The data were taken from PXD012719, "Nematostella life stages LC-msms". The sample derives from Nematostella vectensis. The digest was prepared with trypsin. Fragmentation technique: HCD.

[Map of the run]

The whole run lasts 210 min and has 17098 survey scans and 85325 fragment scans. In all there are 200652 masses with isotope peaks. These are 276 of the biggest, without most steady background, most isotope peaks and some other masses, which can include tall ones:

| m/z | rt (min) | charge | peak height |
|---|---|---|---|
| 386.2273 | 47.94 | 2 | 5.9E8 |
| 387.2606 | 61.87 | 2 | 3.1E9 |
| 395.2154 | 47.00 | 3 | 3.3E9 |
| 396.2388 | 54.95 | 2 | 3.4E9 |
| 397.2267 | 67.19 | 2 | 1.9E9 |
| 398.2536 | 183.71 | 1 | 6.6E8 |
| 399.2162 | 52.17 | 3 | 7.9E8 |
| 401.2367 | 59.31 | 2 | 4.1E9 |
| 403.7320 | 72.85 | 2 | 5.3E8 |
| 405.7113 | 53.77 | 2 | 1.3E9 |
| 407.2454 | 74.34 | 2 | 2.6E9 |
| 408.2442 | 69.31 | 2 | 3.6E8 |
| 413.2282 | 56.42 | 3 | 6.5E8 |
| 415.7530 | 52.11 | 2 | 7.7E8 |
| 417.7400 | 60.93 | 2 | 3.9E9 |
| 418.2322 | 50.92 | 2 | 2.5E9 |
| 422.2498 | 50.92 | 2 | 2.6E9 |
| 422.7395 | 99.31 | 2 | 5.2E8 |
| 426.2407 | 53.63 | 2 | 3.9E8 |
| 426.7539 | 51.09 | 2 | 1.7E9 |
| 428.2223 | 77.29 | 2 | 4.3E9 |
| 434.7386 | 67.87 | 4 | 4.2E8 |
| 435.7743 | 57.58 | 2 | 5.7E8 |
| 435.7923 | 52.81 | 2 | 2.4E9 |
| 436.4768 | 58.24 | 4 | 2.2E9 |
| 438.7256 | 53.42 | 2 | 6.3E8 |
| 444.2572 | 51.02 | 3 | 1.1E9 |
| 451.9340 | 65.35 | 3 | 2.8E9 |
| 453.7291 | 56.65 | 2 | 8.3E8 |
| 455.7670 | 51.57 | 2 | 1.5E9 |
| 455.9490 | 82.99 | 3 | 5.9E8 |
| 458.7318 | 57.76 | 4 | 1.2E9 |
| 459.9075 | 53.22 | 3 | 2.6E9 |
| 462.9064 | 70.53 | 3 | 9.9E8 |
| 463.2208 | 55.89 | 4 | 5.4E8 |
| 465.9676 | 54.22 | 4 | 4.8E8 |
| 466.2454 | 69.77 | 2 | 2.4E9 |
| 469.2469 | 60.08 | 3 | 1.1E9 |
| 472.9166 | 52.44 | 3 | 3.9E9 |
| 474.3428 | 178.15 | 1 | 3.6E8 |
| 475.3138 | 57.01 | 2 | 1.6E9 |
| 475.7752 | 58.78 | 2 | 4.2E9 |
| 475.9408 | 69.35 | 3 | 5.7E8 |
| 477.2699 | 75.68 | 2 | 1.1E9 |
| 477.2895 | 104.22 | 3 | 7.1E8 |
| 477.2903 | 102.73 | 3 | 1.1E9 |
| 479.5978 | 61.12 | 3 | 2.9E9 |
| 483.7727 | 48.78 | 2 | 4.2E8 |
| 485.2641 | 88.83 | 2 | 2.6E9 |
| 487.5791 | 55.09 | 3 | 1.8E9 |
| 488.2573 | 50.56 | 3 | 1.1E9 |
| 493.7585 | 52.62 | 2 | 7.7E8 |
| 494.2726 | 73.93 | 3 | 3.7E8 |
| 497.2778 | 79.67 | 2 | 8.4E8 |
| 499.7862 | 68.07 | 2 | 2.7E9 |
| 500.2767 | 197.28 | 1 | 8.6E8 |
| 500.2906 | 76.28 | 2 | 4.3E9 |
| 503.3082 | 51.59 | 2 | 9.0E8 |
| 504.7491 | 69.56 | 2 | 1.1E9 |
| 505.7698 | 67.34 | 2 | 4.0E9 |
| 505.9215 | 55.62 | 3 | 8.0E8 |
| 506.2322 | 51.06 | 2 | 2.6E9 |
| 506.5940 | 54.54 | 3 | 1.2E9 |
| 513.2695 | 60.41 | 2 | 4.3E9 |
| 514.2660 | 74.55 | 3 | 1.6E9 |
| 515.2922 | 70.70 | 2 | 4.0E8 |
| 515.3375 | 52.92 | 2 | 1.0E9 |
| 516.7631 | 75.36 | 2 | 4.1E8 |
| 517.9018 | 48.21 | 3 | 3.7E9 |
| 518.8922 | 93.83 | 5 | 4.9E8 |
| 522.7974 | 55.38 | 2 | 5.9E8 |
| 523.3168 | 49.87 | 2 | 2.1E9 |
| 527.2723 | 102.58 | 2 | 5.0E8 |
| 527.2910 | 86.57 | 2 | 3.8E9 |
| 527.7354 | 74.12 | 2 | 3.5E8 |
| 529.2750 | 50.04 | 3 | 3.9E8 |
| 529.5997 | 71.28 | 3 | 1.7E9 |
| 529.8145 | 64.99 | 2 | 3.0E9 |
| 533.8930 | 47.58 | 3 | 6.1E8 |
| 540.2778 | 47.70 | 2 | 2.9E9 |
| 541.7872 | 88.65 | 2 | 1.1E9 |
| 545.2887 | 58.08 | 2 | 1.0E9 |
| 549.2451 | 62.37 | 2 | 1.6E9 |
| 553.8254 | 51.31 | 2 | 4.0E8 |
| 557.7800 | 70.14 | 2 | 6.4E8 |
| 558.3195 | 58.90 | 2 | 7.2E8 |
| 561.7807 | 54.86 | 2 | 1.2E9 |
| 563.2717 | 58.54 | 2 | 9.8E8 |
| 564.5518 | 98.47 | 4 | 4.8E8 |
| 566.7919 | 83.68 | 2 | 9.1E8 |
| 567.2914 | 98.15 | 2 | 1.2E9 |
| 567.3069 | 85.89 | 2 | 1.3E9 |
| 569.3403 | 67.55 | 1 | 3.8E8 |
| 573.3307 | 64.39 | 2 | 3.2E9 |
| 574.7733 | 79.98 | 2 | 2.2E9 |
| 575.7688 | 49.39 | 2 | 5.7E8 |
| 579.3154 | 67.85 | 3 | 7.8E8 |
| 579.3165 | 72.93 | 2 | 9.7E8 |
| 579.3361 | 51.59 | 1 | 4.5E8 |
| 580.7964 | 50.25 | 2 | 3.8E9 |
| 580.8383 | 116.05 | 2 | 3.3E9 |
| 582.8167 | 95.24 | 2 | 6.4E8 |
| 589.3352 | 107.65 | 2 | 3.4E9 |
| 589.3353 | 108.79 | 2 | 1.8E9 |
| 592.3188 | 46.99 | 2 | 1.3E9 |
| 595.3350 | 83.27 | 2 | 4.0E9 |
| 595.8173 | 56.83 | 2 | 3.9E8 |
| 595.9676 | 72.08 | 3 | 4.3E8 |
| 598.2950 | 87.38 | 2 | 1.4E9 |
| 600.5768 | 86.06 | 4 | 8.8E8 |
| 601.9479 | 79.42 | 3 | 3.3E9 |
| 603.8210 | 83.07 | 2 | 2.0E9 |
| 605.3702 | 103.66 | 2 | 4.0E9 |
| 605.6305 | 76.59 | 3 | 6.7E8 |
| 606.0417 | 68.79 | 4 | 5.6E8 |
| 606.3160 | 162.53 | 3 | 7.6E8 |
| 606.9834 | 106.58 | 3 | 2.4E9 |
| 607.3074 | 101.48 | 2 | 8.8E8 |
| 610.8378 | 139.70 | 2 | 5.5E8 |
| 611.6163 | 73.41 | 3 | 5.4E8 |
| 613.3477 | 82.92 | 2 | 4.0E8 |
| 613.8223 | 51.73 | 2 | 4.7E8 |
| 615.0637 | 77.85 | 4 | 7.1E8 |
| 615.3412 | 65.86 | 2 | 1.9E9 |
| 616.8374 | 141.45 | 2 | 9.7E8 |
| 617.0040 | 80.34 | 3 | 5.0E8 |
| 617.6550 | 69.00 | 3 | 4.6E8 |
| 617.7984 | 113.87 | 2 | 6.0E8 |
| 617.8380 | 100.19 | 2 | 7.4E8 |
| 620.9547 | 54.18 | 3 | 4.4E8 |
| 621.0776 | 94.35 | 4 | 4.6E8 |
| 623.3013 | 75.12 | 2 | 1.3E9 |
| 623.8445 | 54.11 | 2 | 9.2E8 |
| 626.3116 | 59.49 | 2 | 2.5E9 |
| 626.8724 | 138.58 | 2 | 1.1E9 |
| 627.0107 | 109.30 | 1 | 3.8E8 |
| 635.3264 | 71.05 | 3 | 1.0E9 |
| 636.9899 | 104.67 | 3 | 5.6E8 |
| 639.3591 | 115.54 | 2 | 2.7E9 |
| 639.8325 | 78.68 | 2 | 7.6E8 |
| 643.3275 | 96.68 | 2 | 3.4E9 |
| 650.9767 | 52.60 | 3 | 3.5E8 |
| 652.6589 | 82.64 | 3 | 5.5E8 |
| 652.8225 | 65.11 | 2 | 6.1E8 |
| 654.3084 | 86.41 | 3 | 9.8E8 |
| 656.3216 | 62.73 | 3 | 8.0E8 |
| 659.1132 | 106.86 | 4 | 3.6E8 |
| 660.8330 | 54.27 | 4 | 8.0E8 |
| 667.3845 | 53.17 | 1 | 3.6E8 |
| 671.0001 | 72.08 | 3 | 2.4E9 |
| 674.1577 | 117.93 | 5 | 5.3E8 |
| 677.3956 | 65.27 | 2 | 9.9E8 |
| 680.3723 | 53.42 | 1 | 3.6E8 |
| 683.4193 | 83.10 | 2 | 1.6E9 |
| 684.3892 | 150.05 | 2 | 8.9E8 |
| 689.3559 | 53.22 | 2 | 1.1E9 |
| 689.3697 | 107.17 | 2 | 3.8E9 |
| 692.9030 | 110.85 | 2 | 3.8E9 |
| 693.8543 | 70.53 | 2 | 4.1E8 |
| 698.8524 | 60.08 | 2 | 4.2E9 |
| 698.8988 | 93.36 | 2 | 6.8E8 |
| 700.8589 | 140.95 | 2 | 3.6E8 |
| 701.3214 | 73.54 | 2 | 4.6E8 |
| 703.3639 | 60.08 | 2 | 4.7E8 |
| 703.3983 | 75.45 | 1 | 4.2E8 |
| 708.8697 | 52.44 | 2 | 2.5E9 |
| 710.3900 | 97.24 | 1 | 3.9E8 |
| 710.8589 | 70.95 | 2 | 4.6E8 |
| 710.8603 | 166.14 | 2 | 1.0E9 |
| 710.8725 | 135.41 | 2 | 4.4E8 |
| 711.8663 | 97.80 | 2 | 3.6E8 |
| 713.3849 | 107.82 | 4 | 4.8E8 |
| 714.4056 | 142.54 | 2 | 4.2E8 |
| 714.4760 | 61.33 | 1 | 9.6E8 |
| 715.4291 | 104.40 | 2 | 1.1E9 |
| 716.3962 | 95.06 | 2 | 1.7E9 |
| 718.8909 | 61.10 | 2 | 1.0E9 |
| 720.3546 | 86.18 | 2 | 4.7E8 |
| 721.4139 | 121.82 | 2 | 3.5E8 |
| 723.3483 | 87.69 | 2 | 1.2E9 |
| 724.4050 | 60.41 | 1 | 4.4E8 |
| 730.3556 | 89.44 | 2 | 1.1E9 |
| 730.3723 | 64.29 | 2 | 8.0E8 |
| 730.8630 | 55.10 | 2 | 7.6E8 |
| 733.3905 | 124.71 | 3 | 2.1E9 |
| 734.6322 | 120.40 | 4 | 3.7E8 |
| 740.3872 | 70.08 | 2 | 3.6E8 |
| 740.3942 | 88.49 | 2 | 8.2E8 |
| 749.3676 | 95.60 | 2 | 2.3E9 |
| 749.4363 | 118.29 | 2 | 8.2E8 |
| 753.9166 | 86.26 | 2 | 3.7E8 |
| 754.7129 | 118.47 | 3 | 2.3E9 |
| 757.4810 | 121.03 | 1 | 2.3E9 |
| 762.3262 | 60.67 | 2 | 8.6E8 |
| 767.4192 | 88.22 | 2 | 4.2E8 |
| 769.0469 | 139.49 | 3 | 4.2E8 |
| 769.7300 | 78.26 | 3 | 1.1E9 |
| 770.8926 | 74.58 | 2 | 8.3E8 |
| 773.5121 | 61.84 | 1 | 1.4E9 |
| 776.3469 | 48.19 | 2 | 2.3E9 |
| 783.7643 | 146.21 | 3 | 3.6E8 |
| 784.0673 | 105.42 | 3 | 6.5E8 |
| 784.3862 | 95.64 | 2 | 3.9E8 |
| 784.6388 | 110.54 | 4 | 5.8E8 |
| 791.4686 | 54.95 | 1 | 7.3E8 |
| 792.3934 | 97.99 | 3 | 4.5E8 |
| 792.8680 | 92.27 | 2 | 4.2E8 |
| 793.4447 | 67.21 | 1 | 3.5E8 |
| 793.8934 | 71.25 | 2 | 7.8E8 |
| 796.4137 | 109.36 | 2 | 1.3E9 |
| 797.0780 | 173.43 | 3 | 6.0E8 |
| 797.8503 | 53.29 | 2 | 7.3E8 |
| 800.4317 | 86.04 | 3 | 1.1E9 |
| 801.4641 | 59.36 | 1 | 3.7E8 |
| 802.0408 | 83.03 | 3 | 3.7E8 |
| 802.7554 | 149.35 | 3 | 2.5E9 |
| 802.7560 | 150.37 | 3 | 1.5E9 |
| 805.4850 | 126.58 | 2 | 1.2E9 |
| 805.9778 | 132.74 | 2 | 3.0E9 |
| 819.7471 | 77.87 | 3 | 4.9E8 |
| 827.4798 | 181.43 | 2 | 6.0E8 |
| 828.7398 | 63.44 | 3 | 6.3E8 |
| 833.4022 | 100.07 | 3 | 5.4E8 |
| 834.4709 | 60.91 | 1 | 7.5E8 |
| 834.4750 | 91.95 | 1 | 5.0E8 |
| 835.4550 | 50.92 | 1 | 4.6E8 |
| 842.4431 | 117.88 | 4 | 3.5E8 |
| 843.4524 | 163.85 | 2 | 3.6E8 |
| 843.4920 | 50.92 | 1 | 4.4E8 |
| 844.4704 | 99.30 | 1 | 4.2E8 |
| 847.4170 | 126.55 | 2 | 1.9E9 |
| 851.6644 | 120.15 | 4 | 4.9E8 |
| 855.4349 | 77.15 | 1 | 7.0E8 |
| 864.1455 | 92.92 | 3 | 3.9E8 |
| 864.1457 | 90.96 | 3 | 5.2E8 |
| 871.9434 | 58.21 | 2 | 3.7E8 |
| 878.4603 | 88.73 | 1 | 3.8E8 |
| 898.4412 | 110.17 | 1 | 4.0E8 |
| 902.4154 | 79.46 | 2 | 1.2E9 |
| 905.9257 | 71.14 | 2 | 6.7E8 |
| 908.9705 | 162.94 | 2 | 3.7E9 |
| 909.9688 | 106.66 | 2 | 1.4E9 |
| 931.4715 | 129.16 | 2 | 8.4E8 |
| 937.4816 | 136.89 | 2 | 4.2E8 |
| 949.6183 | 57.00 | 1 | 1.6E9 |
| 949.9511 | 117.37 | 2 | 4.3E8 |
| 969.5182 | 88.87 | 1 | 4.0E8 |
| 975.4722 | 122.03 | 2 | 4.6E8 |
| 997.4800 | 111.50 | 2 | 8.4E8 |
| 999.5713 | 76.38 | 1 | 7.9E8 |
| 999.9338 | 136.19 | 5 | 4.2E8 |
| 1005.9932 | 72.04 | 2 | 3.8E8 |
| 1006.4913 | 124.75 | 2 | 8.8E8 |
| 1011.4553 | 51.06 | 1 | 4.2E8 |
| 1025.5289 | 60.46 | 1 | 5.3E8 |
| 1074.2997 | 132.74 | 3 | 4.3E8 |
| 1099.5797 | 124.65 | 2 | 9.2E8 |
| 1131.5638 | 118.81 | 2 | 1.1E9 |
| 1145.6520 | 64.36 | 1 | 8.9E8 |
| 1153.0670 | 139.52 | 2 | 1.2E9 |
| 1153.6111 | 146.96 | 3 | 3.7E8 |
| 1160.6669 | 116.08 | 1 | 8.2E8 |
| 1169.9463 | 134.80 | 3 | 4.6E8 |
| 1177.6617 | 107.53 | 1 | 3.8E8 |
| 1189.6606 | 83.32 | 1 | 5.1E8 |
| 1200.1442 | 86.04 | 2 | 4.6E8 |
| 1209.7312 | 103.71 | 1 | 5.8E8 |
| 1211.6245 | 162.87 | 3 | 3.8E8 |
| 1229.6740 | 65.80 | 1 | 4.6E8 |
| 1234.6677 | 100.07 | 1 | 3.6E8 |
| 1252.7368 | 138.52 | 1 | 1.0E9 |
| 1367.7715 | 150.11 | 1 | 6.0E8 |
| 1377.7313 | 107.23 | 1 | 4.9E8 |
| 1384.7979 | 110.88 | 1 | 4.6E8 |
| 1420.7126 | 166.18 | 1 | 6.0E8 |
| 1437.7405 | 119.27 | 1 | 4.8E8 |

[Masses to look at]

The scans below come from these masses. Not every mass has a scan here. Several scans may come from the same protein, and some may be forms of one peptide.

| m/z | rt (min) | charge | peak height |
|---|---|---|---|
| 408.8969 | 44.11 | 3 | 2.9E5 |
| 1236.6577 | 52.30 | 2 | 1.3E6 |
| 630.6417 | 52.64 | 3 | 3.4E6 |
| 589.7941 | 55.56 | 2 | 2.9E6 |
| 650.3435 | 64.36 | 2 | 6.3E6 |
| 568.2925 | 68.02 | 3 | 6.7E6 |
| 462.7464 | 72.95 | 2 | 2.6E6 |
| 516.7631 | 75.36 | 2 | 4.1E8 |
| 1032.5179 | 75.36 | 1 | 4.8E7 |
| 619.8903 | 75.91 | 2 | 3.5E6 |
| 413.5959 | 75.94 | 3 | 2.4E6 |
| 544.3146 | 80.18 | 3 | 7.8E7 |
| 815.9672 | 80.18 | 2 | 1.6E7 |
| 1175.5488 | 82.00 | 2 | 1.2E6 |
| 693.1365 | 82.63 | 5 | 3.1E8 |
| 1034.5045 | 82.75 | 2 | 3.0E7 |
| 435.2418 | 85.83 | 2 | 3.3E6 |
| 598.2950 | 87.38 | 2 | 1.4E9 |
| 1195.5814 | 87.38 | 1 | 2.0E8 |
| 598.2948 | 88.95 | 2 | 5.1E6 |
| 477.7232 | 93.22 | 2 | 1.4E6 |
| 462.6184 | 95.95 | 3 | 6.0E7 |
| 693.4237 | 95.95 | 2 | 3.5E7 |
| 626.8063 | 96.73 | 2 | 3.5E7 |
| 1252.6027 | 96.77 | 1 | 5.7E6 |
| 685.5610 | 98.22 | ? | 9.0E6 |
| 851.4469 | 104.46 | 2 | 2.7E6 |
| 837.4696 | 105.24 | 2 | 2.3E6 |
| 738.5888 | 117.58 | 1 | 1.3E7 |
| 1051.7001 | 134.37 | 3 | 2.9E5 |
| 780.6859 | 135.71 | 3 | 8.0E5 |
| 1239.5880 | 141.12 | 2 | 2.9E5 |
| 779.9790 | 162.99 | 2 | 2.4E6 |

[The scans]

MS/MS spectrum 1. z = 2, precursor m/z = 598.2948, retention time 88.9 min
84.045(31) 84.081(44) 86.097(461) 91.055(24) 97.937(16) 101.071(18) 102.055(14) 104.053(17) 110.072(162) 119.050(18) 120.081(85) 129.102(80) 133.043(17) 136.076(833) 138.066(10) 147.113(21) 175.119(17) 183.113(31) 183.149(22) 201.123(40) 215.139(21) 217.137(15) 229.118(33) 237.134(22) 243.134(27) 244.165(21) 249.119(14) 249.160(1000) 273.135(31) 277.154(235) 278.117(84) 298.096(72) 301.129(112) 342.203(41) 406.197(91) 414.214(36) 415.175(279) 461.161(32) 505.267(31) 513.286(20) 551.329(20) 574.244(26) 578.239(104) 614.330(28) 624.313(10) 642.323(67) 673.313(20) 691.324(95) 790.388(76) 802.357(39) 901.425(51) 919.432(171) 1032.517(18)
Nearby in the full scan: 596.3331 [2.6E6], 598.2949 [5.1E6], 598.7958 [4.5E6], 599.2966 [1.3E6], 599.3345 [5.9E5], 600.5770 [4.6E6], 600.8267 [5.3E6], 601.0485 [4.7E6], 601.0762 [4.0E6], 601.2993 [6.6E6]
Peak annotations:
278.117: y2
415.175: y3
578.239: y4
691.324: y5
790.388: y6
919.432: y7
1032.517: y8
277.154: b2
406.197: b3
505.267: b4
901.425: y7-H2O
249.160: a2
201.123: int. EV-CO
215.139: int. IE-CO
229.118: int. EV
243.134: int. IE
273.135: int. YH-CO
298.096: int. HC[Carbamidomethyl]
301.129: int. YH
342.203: int. IEV
414.214: int. LYH
461.161: int. YHC[Carbamidomethyl]
574.244: int. LYHC[Carbamidomethyl]
84.045: immonium E-H2O
86.097: immonium L/I
102.055: immonium E
110.072: immonium H
133.043: immonium C(cam)
136.076: immonium Y
First choice: YIEVLYHC[Carbamidomethyl]V - secure
From: SUEL-type lectin domain-containing protein (NEMVEDRAFT_v1g106614, A7S6H7)

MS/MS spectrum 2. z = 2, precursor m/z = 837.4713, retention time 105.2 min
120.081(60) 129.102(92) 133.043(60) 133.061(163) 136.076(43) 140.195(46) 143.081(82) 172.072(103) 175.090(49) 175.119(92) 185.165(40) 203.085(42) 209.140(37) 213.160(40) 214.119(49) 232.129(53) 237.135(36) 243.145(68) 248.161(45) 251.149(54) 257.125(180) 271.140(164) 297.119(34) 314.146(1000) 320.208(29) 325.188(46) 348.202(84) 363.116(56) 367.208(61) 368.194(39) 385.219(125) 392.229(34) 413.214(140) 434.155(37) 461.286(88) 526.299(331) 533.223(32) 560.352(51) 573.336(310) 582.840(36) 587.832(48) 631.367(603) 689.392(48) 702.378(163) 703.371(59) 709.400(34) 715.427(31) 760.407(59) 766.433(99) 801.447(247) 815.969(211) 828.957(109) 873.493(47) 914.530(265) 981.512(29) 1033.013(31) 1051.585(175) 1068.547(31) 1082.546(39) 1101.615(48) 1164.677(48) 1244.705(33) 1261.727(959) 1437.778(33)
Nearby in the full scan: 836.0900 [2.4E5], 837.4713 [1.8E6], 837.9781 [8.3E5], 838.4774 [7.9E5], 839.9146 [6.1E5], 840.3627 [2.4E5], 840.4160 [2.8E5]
Peak annotations:
175.119: y1
573.336: y5
702.378: y6
801.447: y7
914.530: y8
1051.585: y9
526.299: y9++
1164.677: y10
582.840: y10++
1261.727: y11
631.367: y11++
766.433: y14++
143.081: b1
257.125: b2
314.146: b3
413.214: b4
760.407: b7
873.493: b8
1101.615: b10
1244.705: y11-NH3
297.119: b3-NH3
385.219: a4
828.957: parent-NH3++
172.072: int. NG
185.165: int. LV-CO
213.160: int. LV
251.149: int. LH
271.140: int. NGV
348.202: int. PLH
368.194: int. NGVP
461.286: int. PLHL
560.352: int. PLHLV
First choice: [Carbamyl]-VNGVPLHLVEPSTLR - probable
From: Small ribosomal subunit protein uS9 (NEMVEDRAFT_v1g245162, A7SGN4)

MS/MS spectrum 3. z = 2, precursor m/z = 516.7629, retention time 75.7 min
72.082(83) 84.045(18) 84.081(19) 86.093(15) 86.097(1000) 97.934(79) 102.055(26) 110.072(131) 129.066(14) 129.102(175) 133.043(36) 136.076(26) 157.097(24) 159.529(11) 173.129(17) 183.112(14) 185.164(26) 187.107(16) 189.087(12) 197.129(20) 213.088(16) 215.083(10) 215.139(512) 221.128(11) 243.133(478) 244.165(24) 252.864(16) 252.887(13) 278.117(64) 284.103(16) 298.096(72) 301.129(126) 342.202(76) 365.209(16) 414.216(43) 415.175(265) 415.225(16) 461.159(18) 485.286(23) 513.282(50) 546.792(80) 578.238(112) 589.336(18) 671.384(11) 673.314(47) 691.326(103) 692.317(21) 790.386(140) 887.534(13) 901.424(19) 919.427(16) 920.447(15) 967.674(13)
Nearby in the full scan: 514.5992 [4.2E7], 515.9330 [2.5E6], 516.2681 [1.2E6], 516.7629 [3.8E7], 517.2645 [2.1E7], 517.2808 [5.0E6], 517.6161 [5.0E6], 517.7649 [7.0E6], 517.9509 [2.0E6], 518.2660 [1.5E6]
Compared with scan 1, this peptide measures about 163.06 Da lighter. The peaks in common include that scan's y2, y3, y4, y5, y6 and y7. Moved by the same mass: that scan's b3 to 243.133 (b2 here), b4 to 342.202 (b3 here).
Peak annotations:
278.117: y2
415.175: y3
578.238: y4
691.326: y5
790.386: y6
919.427: y7
243.133: b2
342.202: b3
901.424: y7-H2O
215.139: a2
298.096: int. HC[Carbamidomethyl]
301.129: int. YH
414.216: int. LYH
461.159: int. YHC[Carbamidomethyl]
513.282: int. VLYH
72.082: immonium V
84.045: immonium E-H2O
86.097: immonium L/I
102.055: immonium E
110.072: immonium H
133.043: immonium C(cam)
136.076: immonium Y
First choice: IEVLYHC[Carbamidomethyl]V - secure
From: SUEL-type lectin domain-containing protein (NEMVEDRAFT_v1g106614, A7S6H7)

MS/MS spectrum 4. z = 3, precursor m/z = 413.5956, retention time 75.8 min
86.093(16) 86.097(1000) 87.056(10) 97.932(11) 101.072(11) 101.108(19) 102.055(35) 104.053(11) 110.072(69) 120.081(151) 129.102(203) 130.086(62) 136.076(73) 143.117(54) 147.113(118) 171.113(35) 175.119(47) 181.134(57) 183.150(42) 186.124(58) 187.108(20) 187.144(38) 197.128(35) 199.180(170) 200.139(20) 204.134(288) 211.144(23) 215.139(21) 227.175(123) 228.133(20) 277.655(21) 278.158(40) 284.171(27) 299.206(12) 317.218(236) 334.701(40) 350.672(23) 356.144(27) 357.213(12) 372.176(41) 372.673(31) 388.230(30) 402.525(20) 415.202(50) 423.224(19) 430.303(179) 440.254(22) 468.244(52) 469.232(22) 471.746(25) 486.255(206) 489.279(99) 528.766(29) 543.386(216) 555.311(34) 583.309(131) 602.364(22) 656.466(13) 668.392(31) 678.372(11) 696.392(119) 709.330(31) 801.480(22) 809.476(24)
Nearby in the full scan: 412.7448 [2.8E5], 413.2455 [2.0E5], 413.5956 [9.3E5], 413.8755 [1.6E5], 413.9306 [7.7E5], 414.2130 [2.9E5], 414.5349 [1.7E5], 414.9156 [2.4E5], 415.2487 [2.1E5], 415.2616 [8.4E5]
Peak annotations:
147.113: y1
204.134: y2
317.218: y3
430.303: y4
543.386: y5
656.466: y6
357.213: b3
486.255: b4
583.309: b5
696.392: b6
809.476: b7
129.102: y1-H2O
130.086: y1-NH3
186.124: y2-H2O
187.108: y2-NH3
299.206: y3-H2O
211.144: b2-NH3
468.244: b4-H2O
469.232: b4-NH3
101.108: a1
555.311: a5
143.117: int. LG-CO
171.113: int. LG
199.180: int. IL-CO
227.175: int. IL
356.144: int. EEP
86.097: immonium L/I
102.055: immonium E
First choice: KVEEPILLLGK - secure
From: Small ribosomal subunit protein uS9 (NEMVEDRAFT_v1g245162, A7SGN4)

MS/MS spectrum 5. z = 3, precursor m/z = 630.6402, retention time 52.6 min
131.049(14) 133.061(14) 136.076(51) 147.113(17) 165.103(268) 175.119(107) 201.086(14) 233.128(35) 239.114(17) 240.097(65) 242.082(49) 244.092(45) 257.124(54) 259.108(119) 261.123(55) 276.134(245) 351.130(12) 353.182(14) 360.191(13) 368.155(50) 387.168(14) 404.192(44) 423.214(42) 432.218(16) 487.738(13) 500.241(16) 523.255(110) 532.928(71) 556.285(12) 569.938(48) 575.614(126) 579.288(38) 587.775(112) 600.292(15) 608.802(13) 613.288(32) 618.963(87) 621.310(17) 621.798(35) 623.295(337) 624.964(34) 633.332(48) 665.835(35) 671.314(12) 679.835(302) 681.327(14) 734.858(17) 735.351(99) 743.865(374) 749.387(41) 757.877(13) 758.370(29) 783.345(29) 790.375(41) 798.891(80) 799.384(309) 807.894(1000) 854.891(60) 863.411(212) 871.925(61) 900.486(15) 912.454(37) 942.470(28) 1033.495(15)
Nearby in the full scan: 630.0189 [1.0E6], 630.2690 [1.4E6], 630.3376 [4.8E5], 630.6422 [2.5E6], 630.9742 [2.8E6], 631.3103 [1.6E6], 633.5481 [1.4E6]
Peak annotations:
175.119: y1
432.218: y3
423.214: y6++
487.738: y7++
523.255: y8++
587.775: y9++
623.295: y10++
679.835: y11++
743.865: y12++
807.894: y13++
871.925: y14++
276.134: b2
404.192: b3
671.314: y5-H2O
734.858: y12-H2O++
735.351: y12-NH3++
798.891: y13-H2O++
799.384: y13-NH3++
863.411: y14-NH3++
259.108: b2-NH3
387.168: b3-NH3
624.964: parent-NH3+++
201.086: int. AE
257.124: int. QQ
First choice: FQQQLAEAERQEQER - secure
From: G domain-containing protein (NEMVEDRAFT_v1g218210, A7SVQ4)

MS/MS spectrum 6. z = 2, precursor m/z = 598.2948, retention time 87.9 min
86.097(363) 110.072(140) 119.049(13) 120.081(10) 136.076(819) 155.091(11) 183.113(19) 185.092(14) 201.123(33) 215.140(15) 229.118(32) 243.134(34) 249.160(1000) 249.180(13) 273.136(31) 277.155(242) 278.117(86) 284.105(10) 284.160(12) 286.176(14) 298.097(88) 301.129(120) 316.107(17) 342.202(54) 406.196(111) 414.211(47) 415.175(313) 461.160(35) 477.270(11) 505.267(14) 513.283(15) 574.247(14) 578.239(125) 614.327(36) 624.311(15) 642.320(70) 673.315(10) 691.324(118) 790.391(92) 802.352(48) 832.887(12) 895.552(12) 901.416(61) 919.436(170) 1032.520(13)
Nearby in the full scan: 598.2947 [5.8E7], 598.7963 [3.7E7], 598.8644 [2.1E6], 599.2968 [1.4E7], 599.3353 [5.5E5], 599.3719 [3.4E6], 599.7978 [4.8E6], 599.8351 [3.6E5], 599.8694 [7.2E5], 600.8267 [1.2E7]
The same precursor as scan 1. The peaks in common include scan 1's b4, y2, y3, y4, y5, y6, y7 and y8.
Peak annotations:
278.117: y2
415.175: y3
578.239: y4
691.324: y5
790.391: y6
919.436: y7
1032.520: y8
277.155: b2
406.196: b3
505.267: b4
901.416: y7-H2O
249.160: a2
477.270: a4
201.123: int. EV-CO
215.140: int. IE-CO
229.118: int. EV
243.134: int. IE
273.136: int. YH-CO
298.097: int. HC[Carbamidomethyl]
301.129: int. YH
342.202: int. IEV
414.211: int. LYH
461.160: int. YHC[Carbamidomethyl]
513.283: int. VLYH
574.247: int. LYHC[Carbamidomethyl]
86.097: immonium L/I
110.072: immonium H
136.076: immonium Y
First choice: YIEVLYHC[Carbamidomethyl]V - secure
From: SUEL-type lectin domain-containing protein (NEMVEDRAFT_v1g106614, A7S6H7)

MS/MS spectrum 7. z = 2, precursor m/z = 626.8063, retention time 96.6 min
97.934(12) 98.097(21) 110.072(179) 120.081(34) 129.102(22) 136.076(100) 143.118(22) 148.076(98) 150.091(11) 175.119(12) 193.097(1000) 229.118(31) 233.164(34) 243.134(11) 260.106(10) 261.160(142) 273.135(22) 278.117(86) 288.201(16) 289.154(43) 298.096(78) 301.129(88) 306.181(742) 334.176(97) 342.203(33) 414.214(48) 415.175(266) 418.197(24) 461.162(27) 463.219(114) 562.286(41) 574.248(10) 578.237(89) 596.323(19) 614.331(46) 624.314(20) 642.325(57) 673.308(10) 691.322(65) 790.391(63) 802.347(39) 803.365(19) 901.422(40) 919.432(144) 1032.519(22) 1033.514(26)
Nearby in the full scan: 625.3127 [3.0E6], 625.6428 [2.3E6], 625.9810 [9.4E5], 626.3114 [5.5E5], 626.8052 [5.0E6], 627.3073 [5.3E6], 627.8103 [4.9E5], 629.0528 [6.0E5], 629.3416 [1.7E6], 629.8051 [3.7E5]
Relative to scan 1, the neutral mass is about 57.02 Da heavier. The peaks in common include scan 1's y2, y3, y4, y5, y6, y7 and y8. Shifted by that mass: that scan's b2 to 334.176, b3 to 463.219, b4 to 562.286.
Peak annotations:
278.117: y2
415.175: y3
578.237: y4
691.322: y5
790.391: y6
919.432: y7
1032.519: y8
334.176: b2
463.219: b3
562.286: b4
260.106: y2-H2O
901.422: y7-H2O
193.097: a1
306.181: a2
229.118: int. EV
243.134: int. IE
273.135: int. YH-CO
298.096: int. HC[Carbamidomethyl]
301.129: int. YH
342.203: int. IEV
414.214: int. LYH
461.162: int. YHC[Carbamidomethyl]
110.072: immonium H
136.076: immonium Y
1033.514: y8 13C
First choice: [Carbamidomethyl]-YIEVLYHC[Carbamidomethyl]V - probable
From: SUEL-type lectin domain-containing protein (NEMVEDRAFT_v1g106614, A7S6H7)

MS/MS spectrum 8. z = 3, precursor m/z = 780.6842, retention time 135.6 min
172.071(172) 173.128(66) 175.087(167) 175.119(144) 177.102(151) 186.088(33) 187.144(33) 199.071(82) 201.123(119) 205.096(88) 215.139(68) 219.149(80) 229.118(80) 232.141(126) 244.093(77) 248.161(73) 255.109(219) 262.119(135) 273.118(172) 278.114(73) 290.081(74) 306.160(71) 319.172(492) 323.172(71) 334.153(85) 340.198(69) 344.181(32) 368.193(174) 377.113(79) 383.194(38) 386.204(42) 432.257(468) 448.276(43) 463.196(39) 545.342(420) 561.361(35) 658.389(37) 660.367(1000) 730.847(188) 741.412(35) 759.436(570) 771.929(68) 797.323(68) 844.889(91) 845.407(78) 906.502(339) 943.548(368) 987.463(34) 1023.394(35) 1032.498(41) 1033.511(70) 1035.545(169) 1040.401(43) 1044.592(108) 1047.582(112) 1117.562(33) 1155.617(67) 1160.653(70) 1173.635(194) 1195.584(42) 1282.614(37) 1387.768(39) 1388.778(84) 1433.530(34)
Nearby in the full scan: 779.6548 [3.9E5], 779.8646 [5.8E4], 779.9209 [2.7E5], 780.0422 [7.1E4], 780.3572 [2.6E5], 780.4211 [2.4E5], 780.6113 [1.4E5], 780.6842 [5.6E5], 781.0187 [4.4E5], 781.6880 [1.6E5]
Peak annotations:
175.119: y1
232.141: y2
319.172: y3
432.257: y4
545.342: y5
660.367: y6
759.436: y7
906.502: y8
1035.545: y9
1195.584: y10
1282.614: y11
205.096: b2
1433.530: b12
741.412: y7-H2O
334.153: b3-H2O
797.323: b7-NH3
1040.401: b9-NH3
177.102: a2
173.128: int. LS-CO
186.088: int. NA
201.123: int. LS
229.118: int. DI
244.093: int. NE
262.119: int. FN
278.114: int. NY
290.081: int. C[Carbamidomethyl]E
377.113: int. ESC[Carbamidomethyl]
463.196: int. NYNA
First choice: GFFNYNANESC[Carbamidomethyl]EFVDILSGR via the M+1 peak - probable
From: G domain-containing protein (NEMVEDRAFT_v1g218210, A7SVQ4)

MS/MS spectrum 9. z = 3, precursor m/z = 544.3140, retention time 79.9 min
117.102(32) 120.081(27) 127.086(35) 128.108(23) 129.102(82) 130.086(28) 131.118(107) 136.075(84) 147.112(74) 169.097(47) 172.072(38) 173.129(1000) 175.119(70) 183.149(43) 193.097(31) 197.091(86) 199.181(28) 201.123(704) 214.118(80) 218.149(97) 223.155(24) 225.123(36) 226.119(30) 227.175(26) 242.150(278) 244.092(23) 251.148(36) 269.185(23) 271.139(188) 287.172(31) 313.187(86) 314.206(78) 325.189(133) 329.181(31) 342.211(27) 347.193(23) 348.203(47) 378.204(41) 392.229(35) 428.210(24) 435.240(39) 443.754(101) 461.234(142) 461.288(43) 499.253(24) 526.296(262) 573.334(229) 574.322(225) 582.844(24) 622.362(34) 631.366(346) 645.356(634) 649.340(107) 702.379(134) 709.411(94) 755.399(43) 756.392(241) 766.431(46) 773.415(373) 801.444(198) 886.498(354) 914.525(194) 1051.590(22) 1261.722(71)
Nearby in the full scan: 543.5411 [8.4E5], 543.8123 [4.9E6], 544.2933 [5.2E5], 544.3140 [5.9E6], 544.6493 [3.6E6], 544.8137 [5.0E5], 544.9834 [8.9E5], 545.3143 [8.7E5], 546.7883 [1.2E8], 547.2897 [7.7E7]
Against scan 2, the neutral mass is about 43.01 Da lighter. The peaks in common include that scan's y7, y8, y9, y9++, y10++, y11, y11++ and y14++. Moved by the same mass: scan 2's b2 to 214.118, b3 to 271.139.
Peak annotations:
175.119: y1
573.334: y5
287.172: y5++
702.379: y6
801.444: y7
914.525: y8
1051.590: y9
526.296: y9++
582.844: y10++
1261.722: y11
631.366: y11++
709.411: y13++
766.431: y14++
214.118: b2
271.139: b3
574.322: y10-NH3++
622.362: y11-H2O++
197.091: b2-NH3
348.203: int. PLH
461.288: int. PLHL
First choice: VNGVPLHLVEPSTLR - secure
From: Small ribosomal subunit protein uS9 (NEMVEDRAFT_v1g245162, A7SGN4)

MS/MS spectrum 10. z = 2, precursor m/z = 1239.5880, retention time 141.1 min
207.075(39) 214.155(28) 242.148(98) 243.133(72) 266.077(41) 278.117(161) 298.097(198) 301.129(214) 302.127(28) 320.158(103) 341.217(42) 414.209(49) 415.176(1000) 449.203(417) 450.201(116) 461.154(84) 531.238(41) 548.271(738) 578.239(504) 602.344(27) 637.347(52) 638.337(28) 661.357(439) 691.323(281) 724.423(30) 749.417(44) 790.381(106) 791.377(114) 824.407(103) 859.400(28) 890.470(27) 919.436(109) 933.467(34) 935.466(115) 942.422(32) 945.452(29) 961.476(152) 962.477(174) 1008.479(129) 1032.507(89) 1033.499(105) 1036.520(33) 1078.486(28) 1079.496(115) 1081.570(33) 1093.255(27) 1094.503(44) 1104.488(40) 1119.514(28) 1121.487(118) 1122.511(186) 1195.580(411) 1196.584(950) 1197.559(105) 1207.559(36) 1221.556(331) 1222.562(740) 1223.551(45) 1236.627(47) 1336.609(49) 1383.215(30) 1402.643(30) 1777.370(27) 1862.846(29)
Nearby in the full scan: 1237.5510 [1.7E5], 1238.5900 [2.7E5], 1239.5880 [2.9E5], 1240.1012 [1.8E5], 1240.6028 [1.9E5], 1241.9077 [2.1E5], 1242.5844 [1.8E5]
Peak annotations: none
First choice: unassigned

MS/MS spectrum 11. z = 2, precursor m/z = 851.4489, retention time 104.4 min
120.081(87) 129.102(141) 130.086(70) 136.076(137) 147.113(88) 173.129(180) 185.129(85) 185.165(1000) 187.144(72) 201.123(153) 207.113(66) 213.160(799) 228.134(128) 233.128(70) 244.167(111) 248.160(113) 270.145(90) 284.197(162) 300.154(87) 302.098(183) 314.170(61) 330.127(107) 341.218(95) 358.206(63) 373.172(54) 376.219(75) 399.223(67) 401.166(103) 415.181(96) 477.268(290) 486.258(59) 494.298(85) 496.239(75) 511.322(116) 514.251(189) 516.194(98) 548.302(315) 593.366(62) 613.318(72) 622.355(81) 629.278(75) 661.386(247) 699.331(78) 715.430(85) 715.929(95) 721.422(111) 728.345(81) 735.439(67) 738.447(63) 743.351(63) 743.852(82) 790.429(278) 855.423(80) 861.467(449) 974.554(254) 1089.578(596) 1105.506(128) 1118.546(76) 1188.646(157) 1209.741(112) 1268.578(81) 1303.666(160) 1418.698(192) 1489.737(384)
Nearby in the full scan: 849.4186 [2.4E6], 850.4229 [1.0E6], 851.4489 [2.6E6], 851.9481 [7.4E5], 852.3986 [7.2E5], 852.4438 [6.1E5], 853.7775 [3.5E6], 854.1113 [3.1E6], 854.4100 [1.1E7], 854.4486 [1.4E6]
Peak annotations:
147.113: y1
248.160: y2
376.219: y3
477.268: y4
548.302: y5
661.386: y6
790.429: y7
861.467: y8
974.554: y9
1089.578: y10
1188.646: y11
1303.666: y12
1418.698: y13
1489.737: y14
213.160: b2
284.197: b3
399.223: b4
514.251: b5
613.318: b6
728.345: b7
129.102: y1-H2O
130.086: y1-NH3
358.206: y3-H2O
496.239: b5-H2O
185.165: a2
486.258: a5
185.129: int. LA
300.154: int. LAD
302.098: int. ADD
314.170: int. LAE
330.127: int. DDV
401.166: int. ADDV
415.181: int. LADD
First choice: VLADDVDLAELATQTK - secure
From: Vesicle-fusing ATPase (NEMVEDRAFT_v1g171134, A7SJ74)

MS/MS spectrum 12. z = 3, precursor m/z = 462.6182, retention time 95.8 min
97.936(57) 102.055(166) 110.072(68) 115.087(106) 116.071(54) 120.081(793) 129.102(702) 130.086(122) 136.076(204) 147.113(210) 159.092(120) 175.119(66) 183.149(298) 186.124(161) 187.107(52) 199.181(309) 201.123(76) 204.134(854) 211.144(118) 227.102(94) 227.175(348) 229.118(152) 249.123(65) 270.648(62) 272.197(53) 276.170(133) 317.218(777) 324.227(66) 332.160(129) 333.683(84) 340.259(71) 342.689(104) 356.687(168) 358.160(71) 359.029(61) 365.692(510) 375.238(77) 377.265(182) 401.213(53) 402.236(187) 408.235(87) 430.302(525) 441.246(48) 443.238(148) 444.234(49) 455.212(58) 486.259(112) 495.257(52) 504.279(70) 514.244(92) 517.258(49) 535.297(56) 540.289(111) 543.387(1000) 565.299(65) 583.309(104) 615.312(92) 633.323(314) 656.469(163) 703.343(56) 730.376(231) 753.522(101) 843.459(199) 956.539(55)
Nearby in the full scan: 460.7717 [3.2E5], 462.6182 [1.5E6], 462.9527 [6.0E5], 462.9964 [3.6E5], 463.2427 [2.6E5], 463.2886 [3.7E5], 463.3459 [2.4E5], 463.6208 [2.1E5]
Relative to scan 4, this peptide measures about 147.07 Da heavier. Recurring here: that scan's y1, y2, y3, y4, y5 and y6. Moved by the same mass: scan 4's b3 to 504.279 (b4 here), b4 to 633.323 (b5 here), b5 to 730.376 (b6 here), b6 to 843.459 (b7 here), b7 to 956.539 (b8 here).
Peak annotations:
147.113: y1
204.134: y2
317.218: y3
430.302: y4
543.387: y5
272.197: y5++
656.469: y6
753.522: y7
377.265: y7++
276.170: b2
375.238: b3
504.279: b4
633.323: b5
730.376: b6
365.692: b6++
843.459: b7
956.539: b8
129.102: y1-H2O
130.086: y1-NH3
186.124: y2-H2O
187.107: y2-NH3
615.312: b5-H2O
356.687: b6-H2O++
183.149: int. PI-CO
199.181: int. IL-CO
201.123: int. VE-CO
211.144: int. PI
227.102: int. EP
227.175: int. IL
229.118: int. VE
324.227: int. PIL
340.259: int. ILL
358.160: int. VEE
455.212: int. VEEP
486.259: int. KVEE
102.055: immonium E
120.081: immonium F
First choice: FKVEEPILLLGK - secure
From: Small ribosomal subunit protein uS9 (NEMVEDRAFT_v1g245162, A7SGN4)

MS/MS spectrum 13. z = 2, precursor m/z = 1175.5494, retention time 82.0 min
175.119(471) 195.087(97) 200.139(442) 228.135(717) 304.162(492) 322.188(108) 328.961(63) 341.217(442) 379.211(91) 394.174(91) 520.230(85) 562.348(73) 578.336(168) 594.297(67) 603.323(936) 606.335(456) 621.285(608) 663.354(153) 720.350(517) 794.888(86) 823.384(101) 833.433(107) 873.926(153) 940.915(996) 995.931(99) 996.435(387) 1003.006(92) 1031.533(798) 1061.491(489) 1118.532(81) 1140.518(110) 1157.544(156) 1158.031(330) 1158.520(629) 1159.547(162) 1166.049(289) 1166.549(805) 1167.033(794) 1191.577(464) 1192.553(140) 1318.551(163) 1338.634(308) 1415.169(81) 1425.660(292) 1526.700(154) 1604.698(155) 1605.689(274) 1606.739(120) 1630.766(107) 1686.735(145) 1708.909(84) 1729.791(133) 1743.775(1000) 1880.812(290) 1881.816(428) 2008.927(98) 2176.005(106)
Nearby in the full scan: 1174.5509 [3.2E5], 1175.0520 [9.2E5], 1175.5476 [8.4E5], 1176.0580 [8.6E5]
Peak annotations:
175.119: y1
304.162: y2
520.230: y4
621.285: y5
720.350: y6
833.433: y7
1031.533: y9
1191.577: y10
1338.634: y11
1425.660: y12
1526.700: y13
1686.735: y14
1743.775: y15
1880.812: y16
940.915: y16++
1061.491: y18++
228.135: b2
341.217: b3
606.335: b5
663.354: b6
823.384: b7
1158.520: b10
1318.551: b11
995.931: y17-H2O++
996.435: y17-NH3++
1140.518: b10-H2O
200.139: a2
578.336: a5
1166.049: parent-H2O++
1166.549: parent-NH3++
195.087: int. HG
1881.816: y16 13C
First choice: NLLQHGC[Carbamidomethyl]TSFC[Carbamidomethyl]PTLVTSEER via the M+1 peak - secure
From: N-acetylglucosamine-6-phosphate deacetylase (NEMVEDRAFT_v1g168601, A7SBC9)

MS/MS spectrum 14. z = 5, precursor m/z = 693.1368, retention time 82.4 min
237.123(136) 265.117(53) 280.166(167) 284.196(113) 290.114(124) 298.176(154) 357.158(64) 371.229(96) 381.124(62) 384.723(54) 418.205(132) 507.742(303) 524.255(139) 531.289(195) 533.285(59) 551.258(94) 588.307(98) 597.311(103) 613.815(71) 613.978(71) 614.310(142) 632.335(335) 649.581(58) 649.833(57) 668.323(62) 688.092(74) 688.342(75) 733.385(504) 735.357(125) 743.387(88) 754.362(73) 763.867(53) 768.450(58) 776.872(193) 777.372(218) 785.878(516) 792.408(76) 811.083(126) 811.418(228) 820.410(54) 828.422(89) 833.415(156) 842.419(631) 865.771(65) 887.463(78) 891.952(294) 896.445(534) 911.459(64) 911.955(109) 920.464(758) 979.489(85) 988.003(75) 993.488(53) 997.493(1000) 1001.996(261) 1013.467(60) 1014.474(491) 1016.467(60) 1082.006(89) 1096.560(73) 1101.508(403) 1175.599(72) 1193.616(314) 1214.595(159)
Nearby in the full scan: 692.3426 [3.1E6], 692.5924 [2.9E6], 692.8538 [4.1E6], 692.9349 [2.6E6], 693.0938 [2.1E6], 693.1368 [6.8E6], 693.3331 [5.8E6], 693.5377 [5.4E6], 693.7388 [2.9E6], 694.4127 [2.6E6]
Peak annotations: none
First choice: no confident match

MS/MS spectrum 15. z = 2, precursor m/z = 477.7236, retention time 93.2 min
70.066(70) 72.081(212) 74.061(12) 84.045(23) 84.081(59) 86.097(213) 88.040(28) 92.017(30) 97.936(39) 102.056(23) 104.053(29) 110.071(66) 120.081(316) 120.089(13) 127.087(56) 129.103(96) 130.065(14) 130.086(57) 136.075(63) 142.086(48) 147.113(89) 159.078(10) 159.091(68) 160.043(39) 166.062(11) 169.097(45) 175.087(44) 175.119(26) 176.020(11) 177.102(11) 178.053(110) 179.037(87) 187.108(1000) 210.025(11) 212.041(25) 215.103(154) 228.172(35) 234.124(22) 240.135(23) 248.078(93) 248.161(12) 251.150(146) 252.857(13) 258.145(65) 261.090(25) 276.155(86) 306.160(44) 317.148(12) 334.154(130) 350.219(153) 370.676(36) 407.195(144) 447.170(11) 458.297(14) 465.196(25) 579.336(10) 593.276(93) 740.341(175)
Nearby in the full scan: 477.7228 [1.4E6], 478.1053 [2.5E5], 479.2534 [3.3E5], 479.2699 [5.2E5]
Peak annotations:
147.113: y1
276.155: y2
407.195: y3
593.276: y4
740.341: y5
370.676: y5++
215.103: b2
129.103: y1-H2O
130.086: y1-NH3
258.145: y2-H2O
88.040: a1
187.108: a2
261.090: int. ME
306.160: int. FW-CO
334.154: int. FW
447.170: int. WME
465.196: int. FWM
72.081: immonium V
84.045: immonium E-H2O
84.081: immonium K-NH3
102.056: immonium E
104.053: immonium M
120.081: immonium F
159.091: immonium W
First choice: DVFWMEK - secure
From: N-acetylglucosamine-6-phosphate deacetylase (NEMVEDRAFT_v1g168601, A7SBC9)

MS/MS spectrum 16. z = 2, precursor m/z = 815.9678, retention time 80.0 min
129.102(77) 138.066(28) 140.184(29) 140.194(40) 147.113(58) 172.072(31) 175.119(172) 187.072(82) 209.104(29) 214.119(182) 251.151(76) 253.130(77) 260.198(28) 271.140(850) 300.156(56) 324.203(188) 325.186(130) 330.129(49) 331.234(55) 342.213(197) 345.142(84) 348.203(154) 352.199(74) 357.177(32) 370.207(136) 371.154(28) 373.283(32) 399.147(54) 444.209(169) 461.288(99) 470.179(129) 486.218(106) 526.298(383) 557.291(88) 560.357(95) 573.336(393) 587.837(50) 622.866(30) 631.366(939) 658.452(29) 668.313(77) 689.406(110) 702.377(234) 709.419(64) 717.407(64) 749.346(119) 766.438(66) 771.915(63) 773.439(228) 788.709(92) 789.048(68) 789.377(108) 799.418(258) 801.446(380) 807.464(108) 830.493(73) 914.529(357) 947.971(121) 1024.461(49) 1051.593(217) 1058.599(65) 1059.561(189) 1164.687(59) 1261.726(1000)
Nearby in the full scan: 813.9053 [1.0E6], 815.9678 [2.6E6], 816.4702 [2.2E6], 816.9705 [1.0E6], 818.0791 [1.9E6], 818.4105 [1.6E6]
Same neutral mass as scan 9, in a different charge state and at about the same time. Recurring here: scan 9's y7, y8, y9, y9++, y11, y11++, y13++ and y14++.
Peak annotations:
175.119: y1
573.336: y5
702.377: y6
801.446: y7
914.529: y8
1051.593: y9
526.298: y9++
1261.726: y11
631.366: y11++
709.419: y13++
766.438: y14++
214.119: b2
271.140: b3
370.207: b4
717.407: b7
830.493: b8
1058.599: b10
253.130: b3-H2O
352.199: b4-H2O
342.213: a4
689.406: a7
172.072: int. NG
251.151: int. LH
348.203: int. PLH
461.288: int. PLHL
560.357: int. PLHLV
First choice: VNGVPLHLVEPSTLR - secure
From: Small ribosomal subunit protein uS9 (NEMVEDRAFT_v1g245162, A7SGN4)

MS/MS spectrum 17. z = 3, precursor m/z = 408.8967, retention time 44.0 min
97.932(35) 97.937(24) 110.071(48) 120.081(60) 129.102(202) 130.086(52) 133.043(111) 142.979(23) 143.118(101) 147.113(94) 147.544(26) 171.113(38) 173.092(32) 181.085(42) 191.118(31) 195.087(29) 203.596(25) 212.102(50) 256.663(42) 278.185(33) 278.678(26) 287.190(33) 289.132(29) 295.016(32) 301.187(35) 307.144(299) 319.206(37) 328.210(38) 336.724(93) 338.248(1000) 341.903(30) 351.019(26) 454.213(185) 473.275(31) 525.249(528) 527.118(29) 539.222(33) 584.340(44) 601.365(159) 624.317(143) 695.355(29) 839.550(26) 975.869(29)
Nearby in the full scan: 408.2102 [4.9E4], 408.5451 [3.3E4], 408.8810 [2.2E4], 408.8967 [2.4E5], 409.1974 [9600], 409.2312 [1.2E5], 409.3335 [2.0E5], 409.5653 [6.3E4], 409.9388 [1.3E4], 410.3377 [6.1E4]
Peak annotations:
147.113: y1
307.144: y2
454.213: y3
525.249: y4
624.317: y5
695.355: y6
129.102: b2++
601.365: b6
301.187: b6++
130.086: y1-NH3
289.132: y2-H2O
171.113: b3-NH3++
256.663: b5-H2O++
584.340: b6-NH3
173.092: int. TA
120.081: immonium F
133.043: immonium C(cam)
First choice: KKTATAVAFC[Carbamidomethyl]K - secure
From: Small ribosomal subunit protein uS9 (NEMVEDRAFT_v1g245162, A7SGN4)

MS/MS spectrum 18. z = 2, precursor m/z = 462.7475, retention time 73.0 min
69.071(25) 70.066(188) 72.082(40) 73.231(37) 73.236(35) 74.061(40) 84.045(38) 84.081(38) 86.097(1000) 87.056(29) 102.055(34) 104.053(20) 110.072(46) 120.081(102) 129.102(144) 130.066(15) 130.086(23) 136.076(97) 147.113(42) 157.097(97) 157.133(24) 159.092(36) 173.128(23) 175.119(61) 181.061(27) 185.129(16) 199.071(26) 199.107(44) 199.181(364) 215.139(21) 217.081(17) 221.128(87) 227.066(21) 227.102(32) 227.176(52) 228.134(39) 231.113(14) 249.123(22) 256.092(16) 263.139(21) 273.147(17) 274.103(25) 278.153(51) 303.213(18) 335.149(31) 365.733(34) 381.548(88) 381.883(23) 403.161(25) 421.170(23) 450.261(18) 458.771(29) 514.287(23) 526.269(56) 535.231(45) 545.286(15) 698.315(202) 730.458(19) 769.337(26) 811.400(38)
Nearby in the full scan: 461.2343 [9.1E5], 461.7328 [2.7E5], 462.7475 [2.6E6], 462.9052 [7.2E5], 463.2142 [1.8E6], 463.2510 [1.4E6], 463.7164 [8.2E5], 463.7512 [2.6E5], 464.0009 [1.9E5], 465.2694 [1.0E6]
Peak annotations:
147.113: y1
278.153: y2
526.269: y4
698.315: y6
811.400: y7
227.176: b2
129.102: y1-H2O
130.086: y1-NH3
199.181: a2
199.071: int. DT-H2O
217.081: int. DT
221.128: int. TF-CO
231.113: int. TF-H2O
249.123: int. TF
256.092: int. GDT-H2O
274.103: int. GDT
421.170: int. GDTF
74.061: immonium T
84.081: immonium K-NH3
86.097: immonium L/I
104.053: immonium M
120.081: immonium F
First choice: IIGDTFMK - secure
From: GMP synthase (glutamine-hydrolyzing) (NEMVEDRAFT_v1g191624, A7SNA7)

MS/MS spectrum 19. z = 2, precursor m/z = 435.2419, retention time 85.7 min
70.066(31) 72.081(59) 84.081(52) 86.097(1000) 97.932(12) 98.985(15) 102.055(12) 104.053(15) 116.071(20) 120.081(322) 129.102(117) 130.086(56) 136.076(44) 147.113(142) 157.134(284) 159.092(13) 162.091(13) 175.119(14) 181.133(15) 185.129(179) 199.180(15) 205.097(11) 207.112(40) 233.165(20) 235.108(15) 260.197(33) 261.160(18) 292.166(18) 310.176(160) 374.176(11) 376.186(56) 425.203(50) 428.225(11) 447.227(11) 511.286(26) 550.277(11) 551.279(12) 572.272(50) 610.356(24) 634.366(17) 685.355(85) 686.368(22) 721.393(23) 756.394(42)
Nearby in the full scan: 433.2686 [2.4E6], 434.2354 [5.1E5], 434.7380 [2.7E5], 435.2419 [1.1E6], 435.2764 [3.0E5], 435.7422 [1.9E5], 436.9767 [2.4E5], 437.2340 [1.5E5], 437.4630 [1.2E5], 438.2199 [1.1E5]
Peak annotations:
147.113: y1
310.176: y2
425.203: y3
572.272: y4
685.355: y5
756.394: y6
185.129: b2
129.102: y1-H2O
130.086: y1-NH3
292.166: y2-H2O
157.134: a2
233.165: int. LF-CO
261.160: int. LF
376.186: int. LFD
447.227: int. ALFD
84.081: immonium K-NH3
86.097: immonium L/I
120.081: immonium F
136.076: immonium Y
First choice: LALFDYK - secure
From: G domain-containing protein (NEMVEDRAFT_v1g218210, A7SVQ4)

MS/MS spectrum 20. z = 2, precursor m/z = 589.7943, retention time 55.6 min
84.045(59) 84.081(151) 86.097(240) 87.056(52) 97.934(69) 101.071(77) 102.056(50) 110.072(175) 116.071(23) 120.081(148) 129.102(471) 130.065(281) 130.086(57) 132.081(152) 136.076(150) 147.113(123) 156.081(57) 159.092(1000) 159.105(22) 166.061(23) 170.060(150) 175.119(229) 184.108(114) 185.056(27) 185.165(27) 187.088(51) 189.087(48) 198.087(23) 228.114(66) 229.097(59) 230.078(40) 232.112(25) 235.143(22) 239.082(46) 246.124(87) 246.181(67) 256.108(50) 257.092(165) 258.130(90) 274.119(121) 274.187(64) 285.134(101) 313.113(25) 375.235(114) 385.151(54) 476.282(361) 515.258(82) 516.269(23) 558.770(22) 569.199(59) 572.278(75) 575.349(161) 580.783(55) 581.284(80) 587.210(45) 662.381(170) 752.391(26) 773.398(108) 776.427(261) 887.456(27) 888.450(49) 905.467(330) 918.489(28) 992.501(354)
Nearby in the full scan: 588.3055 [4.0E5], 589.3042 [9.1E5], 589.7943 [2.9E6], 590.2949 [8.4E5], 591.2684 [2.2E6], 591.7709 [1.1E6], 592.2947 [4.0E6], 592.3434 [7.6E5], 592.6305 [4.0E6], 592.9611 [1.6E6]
Peak annotations:
175.119: y1
274.187: y2
375.235: y3
476.282: y4
575.349: y5
662.381: y6
776.427: y7
905.467: y8
992.501: y9
274.119: b2
887.456: y8-H2O
888.450: y8-NH3
256.108: b2-H2O
385.151: b3-H2O
587.210: b5-NH3
246.124: a2
580.783: parent-H2O++
581.284: parent-NH3++
84.045: immonium E-H2O
87.056: immonium N
102.056: immonium E
159.092: immonium W
First choice: WSENSVTTVR - secure
From: G domain-containing protein (NEMVEDRAFT_v1g218210, A7SVQ4)

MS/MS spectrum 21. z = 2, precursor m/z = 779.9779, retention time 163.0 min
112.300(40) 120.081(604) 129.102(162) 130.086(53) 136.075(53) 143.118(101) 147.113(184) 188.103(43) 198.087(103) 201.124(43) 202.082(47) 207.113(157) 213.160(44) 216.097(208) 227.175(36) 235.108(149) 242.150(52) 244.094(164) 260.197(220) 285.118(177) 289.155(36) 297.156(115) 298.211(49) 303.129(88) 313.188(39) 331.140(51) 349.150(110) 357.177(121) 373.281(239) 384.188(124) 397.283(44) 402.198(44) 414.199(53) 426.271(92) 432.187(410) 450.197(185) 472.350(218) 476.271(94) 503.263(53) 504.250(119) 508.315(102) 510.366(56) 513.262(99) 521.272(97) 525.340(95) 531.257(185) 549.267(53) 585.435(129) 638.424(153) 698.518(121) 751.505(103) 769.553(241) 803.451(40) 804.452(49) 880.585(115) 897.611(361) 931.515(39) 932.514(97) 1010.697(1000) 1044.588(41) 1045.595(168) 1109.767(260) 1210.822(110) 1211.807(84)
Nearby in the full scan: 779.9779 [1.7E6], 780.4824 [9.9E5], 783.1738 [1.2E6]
Peak annotations:
147.113: y1
260.197: y2
373.281: y3
472.350: y4
585.435: y5
698.518: y6
769.553: y7
897.611: y8
1010.697: y9
1109.767: y10
1210.822: y11
235.108: b2
349.150: b3
450.197: b4
549.267: b5
129.102: y1-H2O
130.086: y1-NH3
880.585: y8-NH3
331.140: b3-H2O
432.187: b4-H2O
531.257: b5-H2O
207.113: a2
521.272: a5
188.103: int. NT-CO
198.087: int. NT-H2O
201.124: int. TV
202.082: int. SN
213.160: int. VL
216.097: int. NT
227.175: int. LL
242.150: int. LQ
285.118: int. SNT-H2O
298.211: int. ALL
303.129: int. SNT
313.188: int. LQA
397.283: int. ALLV
402.198: int. SNTV
426.271: int. LQAL
120.081: immonium F
First choice: FSNTVLQALLVLLK - probable
From: Vesicle-fusing ATPase (NEMVEDRAFT_v1g171134, A7SJ74)

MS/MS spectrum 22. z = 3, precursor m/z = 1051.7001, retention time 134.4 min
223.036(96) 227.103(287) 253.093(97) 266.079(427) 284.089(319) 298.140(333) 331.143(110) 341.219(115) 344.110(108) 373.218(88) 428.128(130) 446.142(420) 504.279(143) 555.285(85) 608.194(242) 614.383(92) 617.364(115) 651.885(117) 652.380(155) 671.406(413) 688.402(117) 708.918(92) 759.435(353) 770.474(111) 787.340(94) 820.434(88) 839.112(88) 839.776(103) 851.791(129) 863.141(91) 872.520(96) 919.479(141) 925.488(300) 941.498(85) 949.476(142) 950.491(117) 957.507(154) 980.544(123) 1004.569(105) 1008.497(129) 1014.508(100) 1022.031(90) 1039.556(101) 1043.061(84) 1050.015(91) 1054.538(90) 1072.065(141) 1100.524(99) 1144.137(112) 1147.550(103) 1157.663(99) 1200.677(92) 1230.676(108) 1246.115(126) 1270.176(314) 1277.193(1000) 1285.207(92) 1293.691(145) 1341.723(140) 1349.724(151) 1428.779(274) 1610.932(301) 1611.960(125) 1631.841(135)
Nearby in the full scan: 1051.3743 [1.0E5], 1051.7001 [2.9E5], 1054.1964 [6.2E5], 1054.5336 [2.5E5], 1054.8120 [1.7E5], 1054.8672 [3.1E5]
Peak annotations: none
First choice: unassigned

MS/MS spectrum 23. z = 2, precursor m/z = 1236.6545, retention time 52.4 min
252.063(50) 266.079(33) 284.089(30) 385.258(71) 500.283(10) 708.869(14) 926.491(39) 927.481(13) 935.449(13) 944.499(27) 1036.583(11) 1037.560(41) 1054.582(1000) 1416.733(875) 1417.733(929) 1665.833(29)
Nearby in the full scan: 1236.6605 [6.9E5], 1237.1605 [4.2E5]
Peak annotations: none
First choice: unassigned

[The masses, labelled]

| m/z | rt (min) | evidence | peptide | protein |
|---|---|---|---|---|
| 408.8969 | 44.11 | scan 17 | KKTATAVAFC[Carbamidomethyl]K | Small ribosomal subunit protein uS9 (A7SGN4) |
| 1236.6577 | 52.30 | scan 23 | unknown | - |
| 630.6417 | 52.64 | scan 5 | FQQQLAEAERQEQER | G domain-containing protein (A7SVQ4) |
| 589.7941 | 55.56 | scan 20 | WSENSVTTVR | G domain-containing protein (A7SVQ4) |
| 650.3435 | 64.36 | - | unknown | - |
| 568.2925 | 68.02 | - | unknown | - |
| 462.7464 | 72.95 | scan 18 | IIGDTFMK | GMP synthase (glutamine-hydrolyzing) (A7SNA7) |
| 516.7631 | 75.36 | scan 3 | IEVLYHC[Carbamidomethyl]V | SUEL-type lectin domain-containing protein (A7S6H7) |
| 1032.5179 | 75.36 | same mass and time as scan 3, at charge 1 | IEVLYHC[Carbamidomethyl]V | SUEL-type lectin domain-containing protein (A7S6H7) |
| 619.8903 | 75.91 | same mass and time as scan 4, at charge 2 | KVEEPILLLGK | Small ribosomal subunit protein uS9 (A7SGN4) |
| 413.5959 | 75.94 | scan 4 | KVEEPILLLGK | Small ribosomal subunit protein uS9 (A7SGN4) |
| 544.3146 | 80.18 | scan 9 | VNGVPLHLVEPSTLR | Small ribosomal subunit protein uS9 (A7SGN4) |
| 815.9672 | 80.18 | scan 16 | VNGVPLHLVEPSTLR | Small ribosomal subunit protein uS9 (A7SGN4) |
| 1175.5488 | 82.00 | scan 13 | NLLQHGC[Carbamidomethyl]TSFC[Carbamidomethyl]PTLVTSEER via the M+1 peak | N-acetylglucosamine-6-phosphate deacetylase (A7SBC9) |
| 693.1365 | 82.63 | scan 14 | unknown | - |
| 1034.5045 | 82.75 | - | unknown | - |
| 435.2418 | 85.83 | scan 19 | LALFDYK | G domain-containing protein (A7SVQ4) |
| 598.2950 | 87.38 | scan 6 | YIEVLYHC[Carbamidomethyl]V | SUEL-type lectin domain-containing protein (A7S6H7) |
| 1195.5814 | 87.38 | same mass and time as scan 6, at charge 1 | YIEVLYHC[Carbamidomethyl]V | SUEL-type lectin domain-containing protein (A7S6H7) |
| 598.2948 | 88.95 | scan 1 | YIEVLYHC[Carbamidomethyl]V | SUEL-type lectin domain-containing protein (A7S6H7) |
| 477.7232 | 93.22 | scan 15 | DVFWMEK | N-acetylglucosamine-6-phosphate deacetylase (A7SBC9) |
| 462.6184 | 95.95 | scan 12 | FKVEEPILLLGK | Small ribosomal subunit protein uS9 (A7SGN4) |
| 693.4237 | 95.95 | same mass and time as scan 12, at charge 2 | FKVEEPILLLGK | Small ribosomal subunit protein uS9 (A7SGN4) |
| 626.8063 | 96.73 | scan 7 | [Carbamidomethyl]-YIEVLYHC[Carbamidomethyl]V | SUEL-type lectin domain-containing protein (A7S6H7) |
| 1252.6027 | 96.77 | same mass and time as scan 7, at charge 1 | [Carbamidomethyl]-YIEVLYHC[Carbamidomethyl]V | SUEL-type lectin domain-containing protein (A7S6H7) |
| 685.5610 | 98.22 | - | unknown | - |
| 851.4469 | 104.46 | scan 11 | VLADDVDLAELATQTK | Vesicle-fusing ATPase (A7SJ74) |
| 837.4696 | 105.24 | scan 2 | [Carbamyl]-VNGVPLHLVEPSTLR | Small ribosomal subunit protein uS9 (A7SGN4) |
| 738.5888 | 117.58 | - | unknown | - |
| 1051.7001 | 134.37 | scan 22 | unknown | - |
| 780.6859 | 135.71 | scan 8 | GFFNYNANESC[Carbamidomethyl]EFVDILSGR via the M+1 peak | G domain-containing protein (A7SVQ4) |
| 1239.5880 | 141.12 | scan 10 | unknown | - |
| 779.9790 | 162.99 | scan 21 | FSNTVLQALLVLLK | Vesicle-fusing ATPase (A7SJ74) |

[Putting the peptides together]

- Scans 1, 3, 6 and 7: 2 peptides of SUEL-type lectin domain-containing protein (NEMVEDRAFT_v1g106614, A7S6H7). These scans cover residues 197-205 of its 205 residues.
- Scans 2, 4, 9, 12, 16 and 17: 4 peptides of Small ribosomal subunit protein uS9 (NEMVEDRAFT_v1g245162, A7SGN4). These scans cover residues 11-21 and 29-55 of its 141 residues.
- Scans 5, 8, 19 and 20: 4 peptides of G domain-containing protein (NEMVEDRAFT_v1g218210, A7SVQ4). These scans cover residues 63-77, 104-110, 191-210 and 400-409 of its 452 residues.
- Scans 11 and 21: 2 peptides of Vesicle-fusing ATPase (NEMVEDRAFT_v1g171134, A7SJ74). These scans cover residues 418-433 and 617-630 of its 743 residues.
- Scans 13 and 15: 2 peptides of N-acetylglucosamine-6-phosphate deacetylase (NEMVEDRAFT_v1g168601, A7SBC9). These scans cover residues 35-41 and 89-108 of its 417 residues.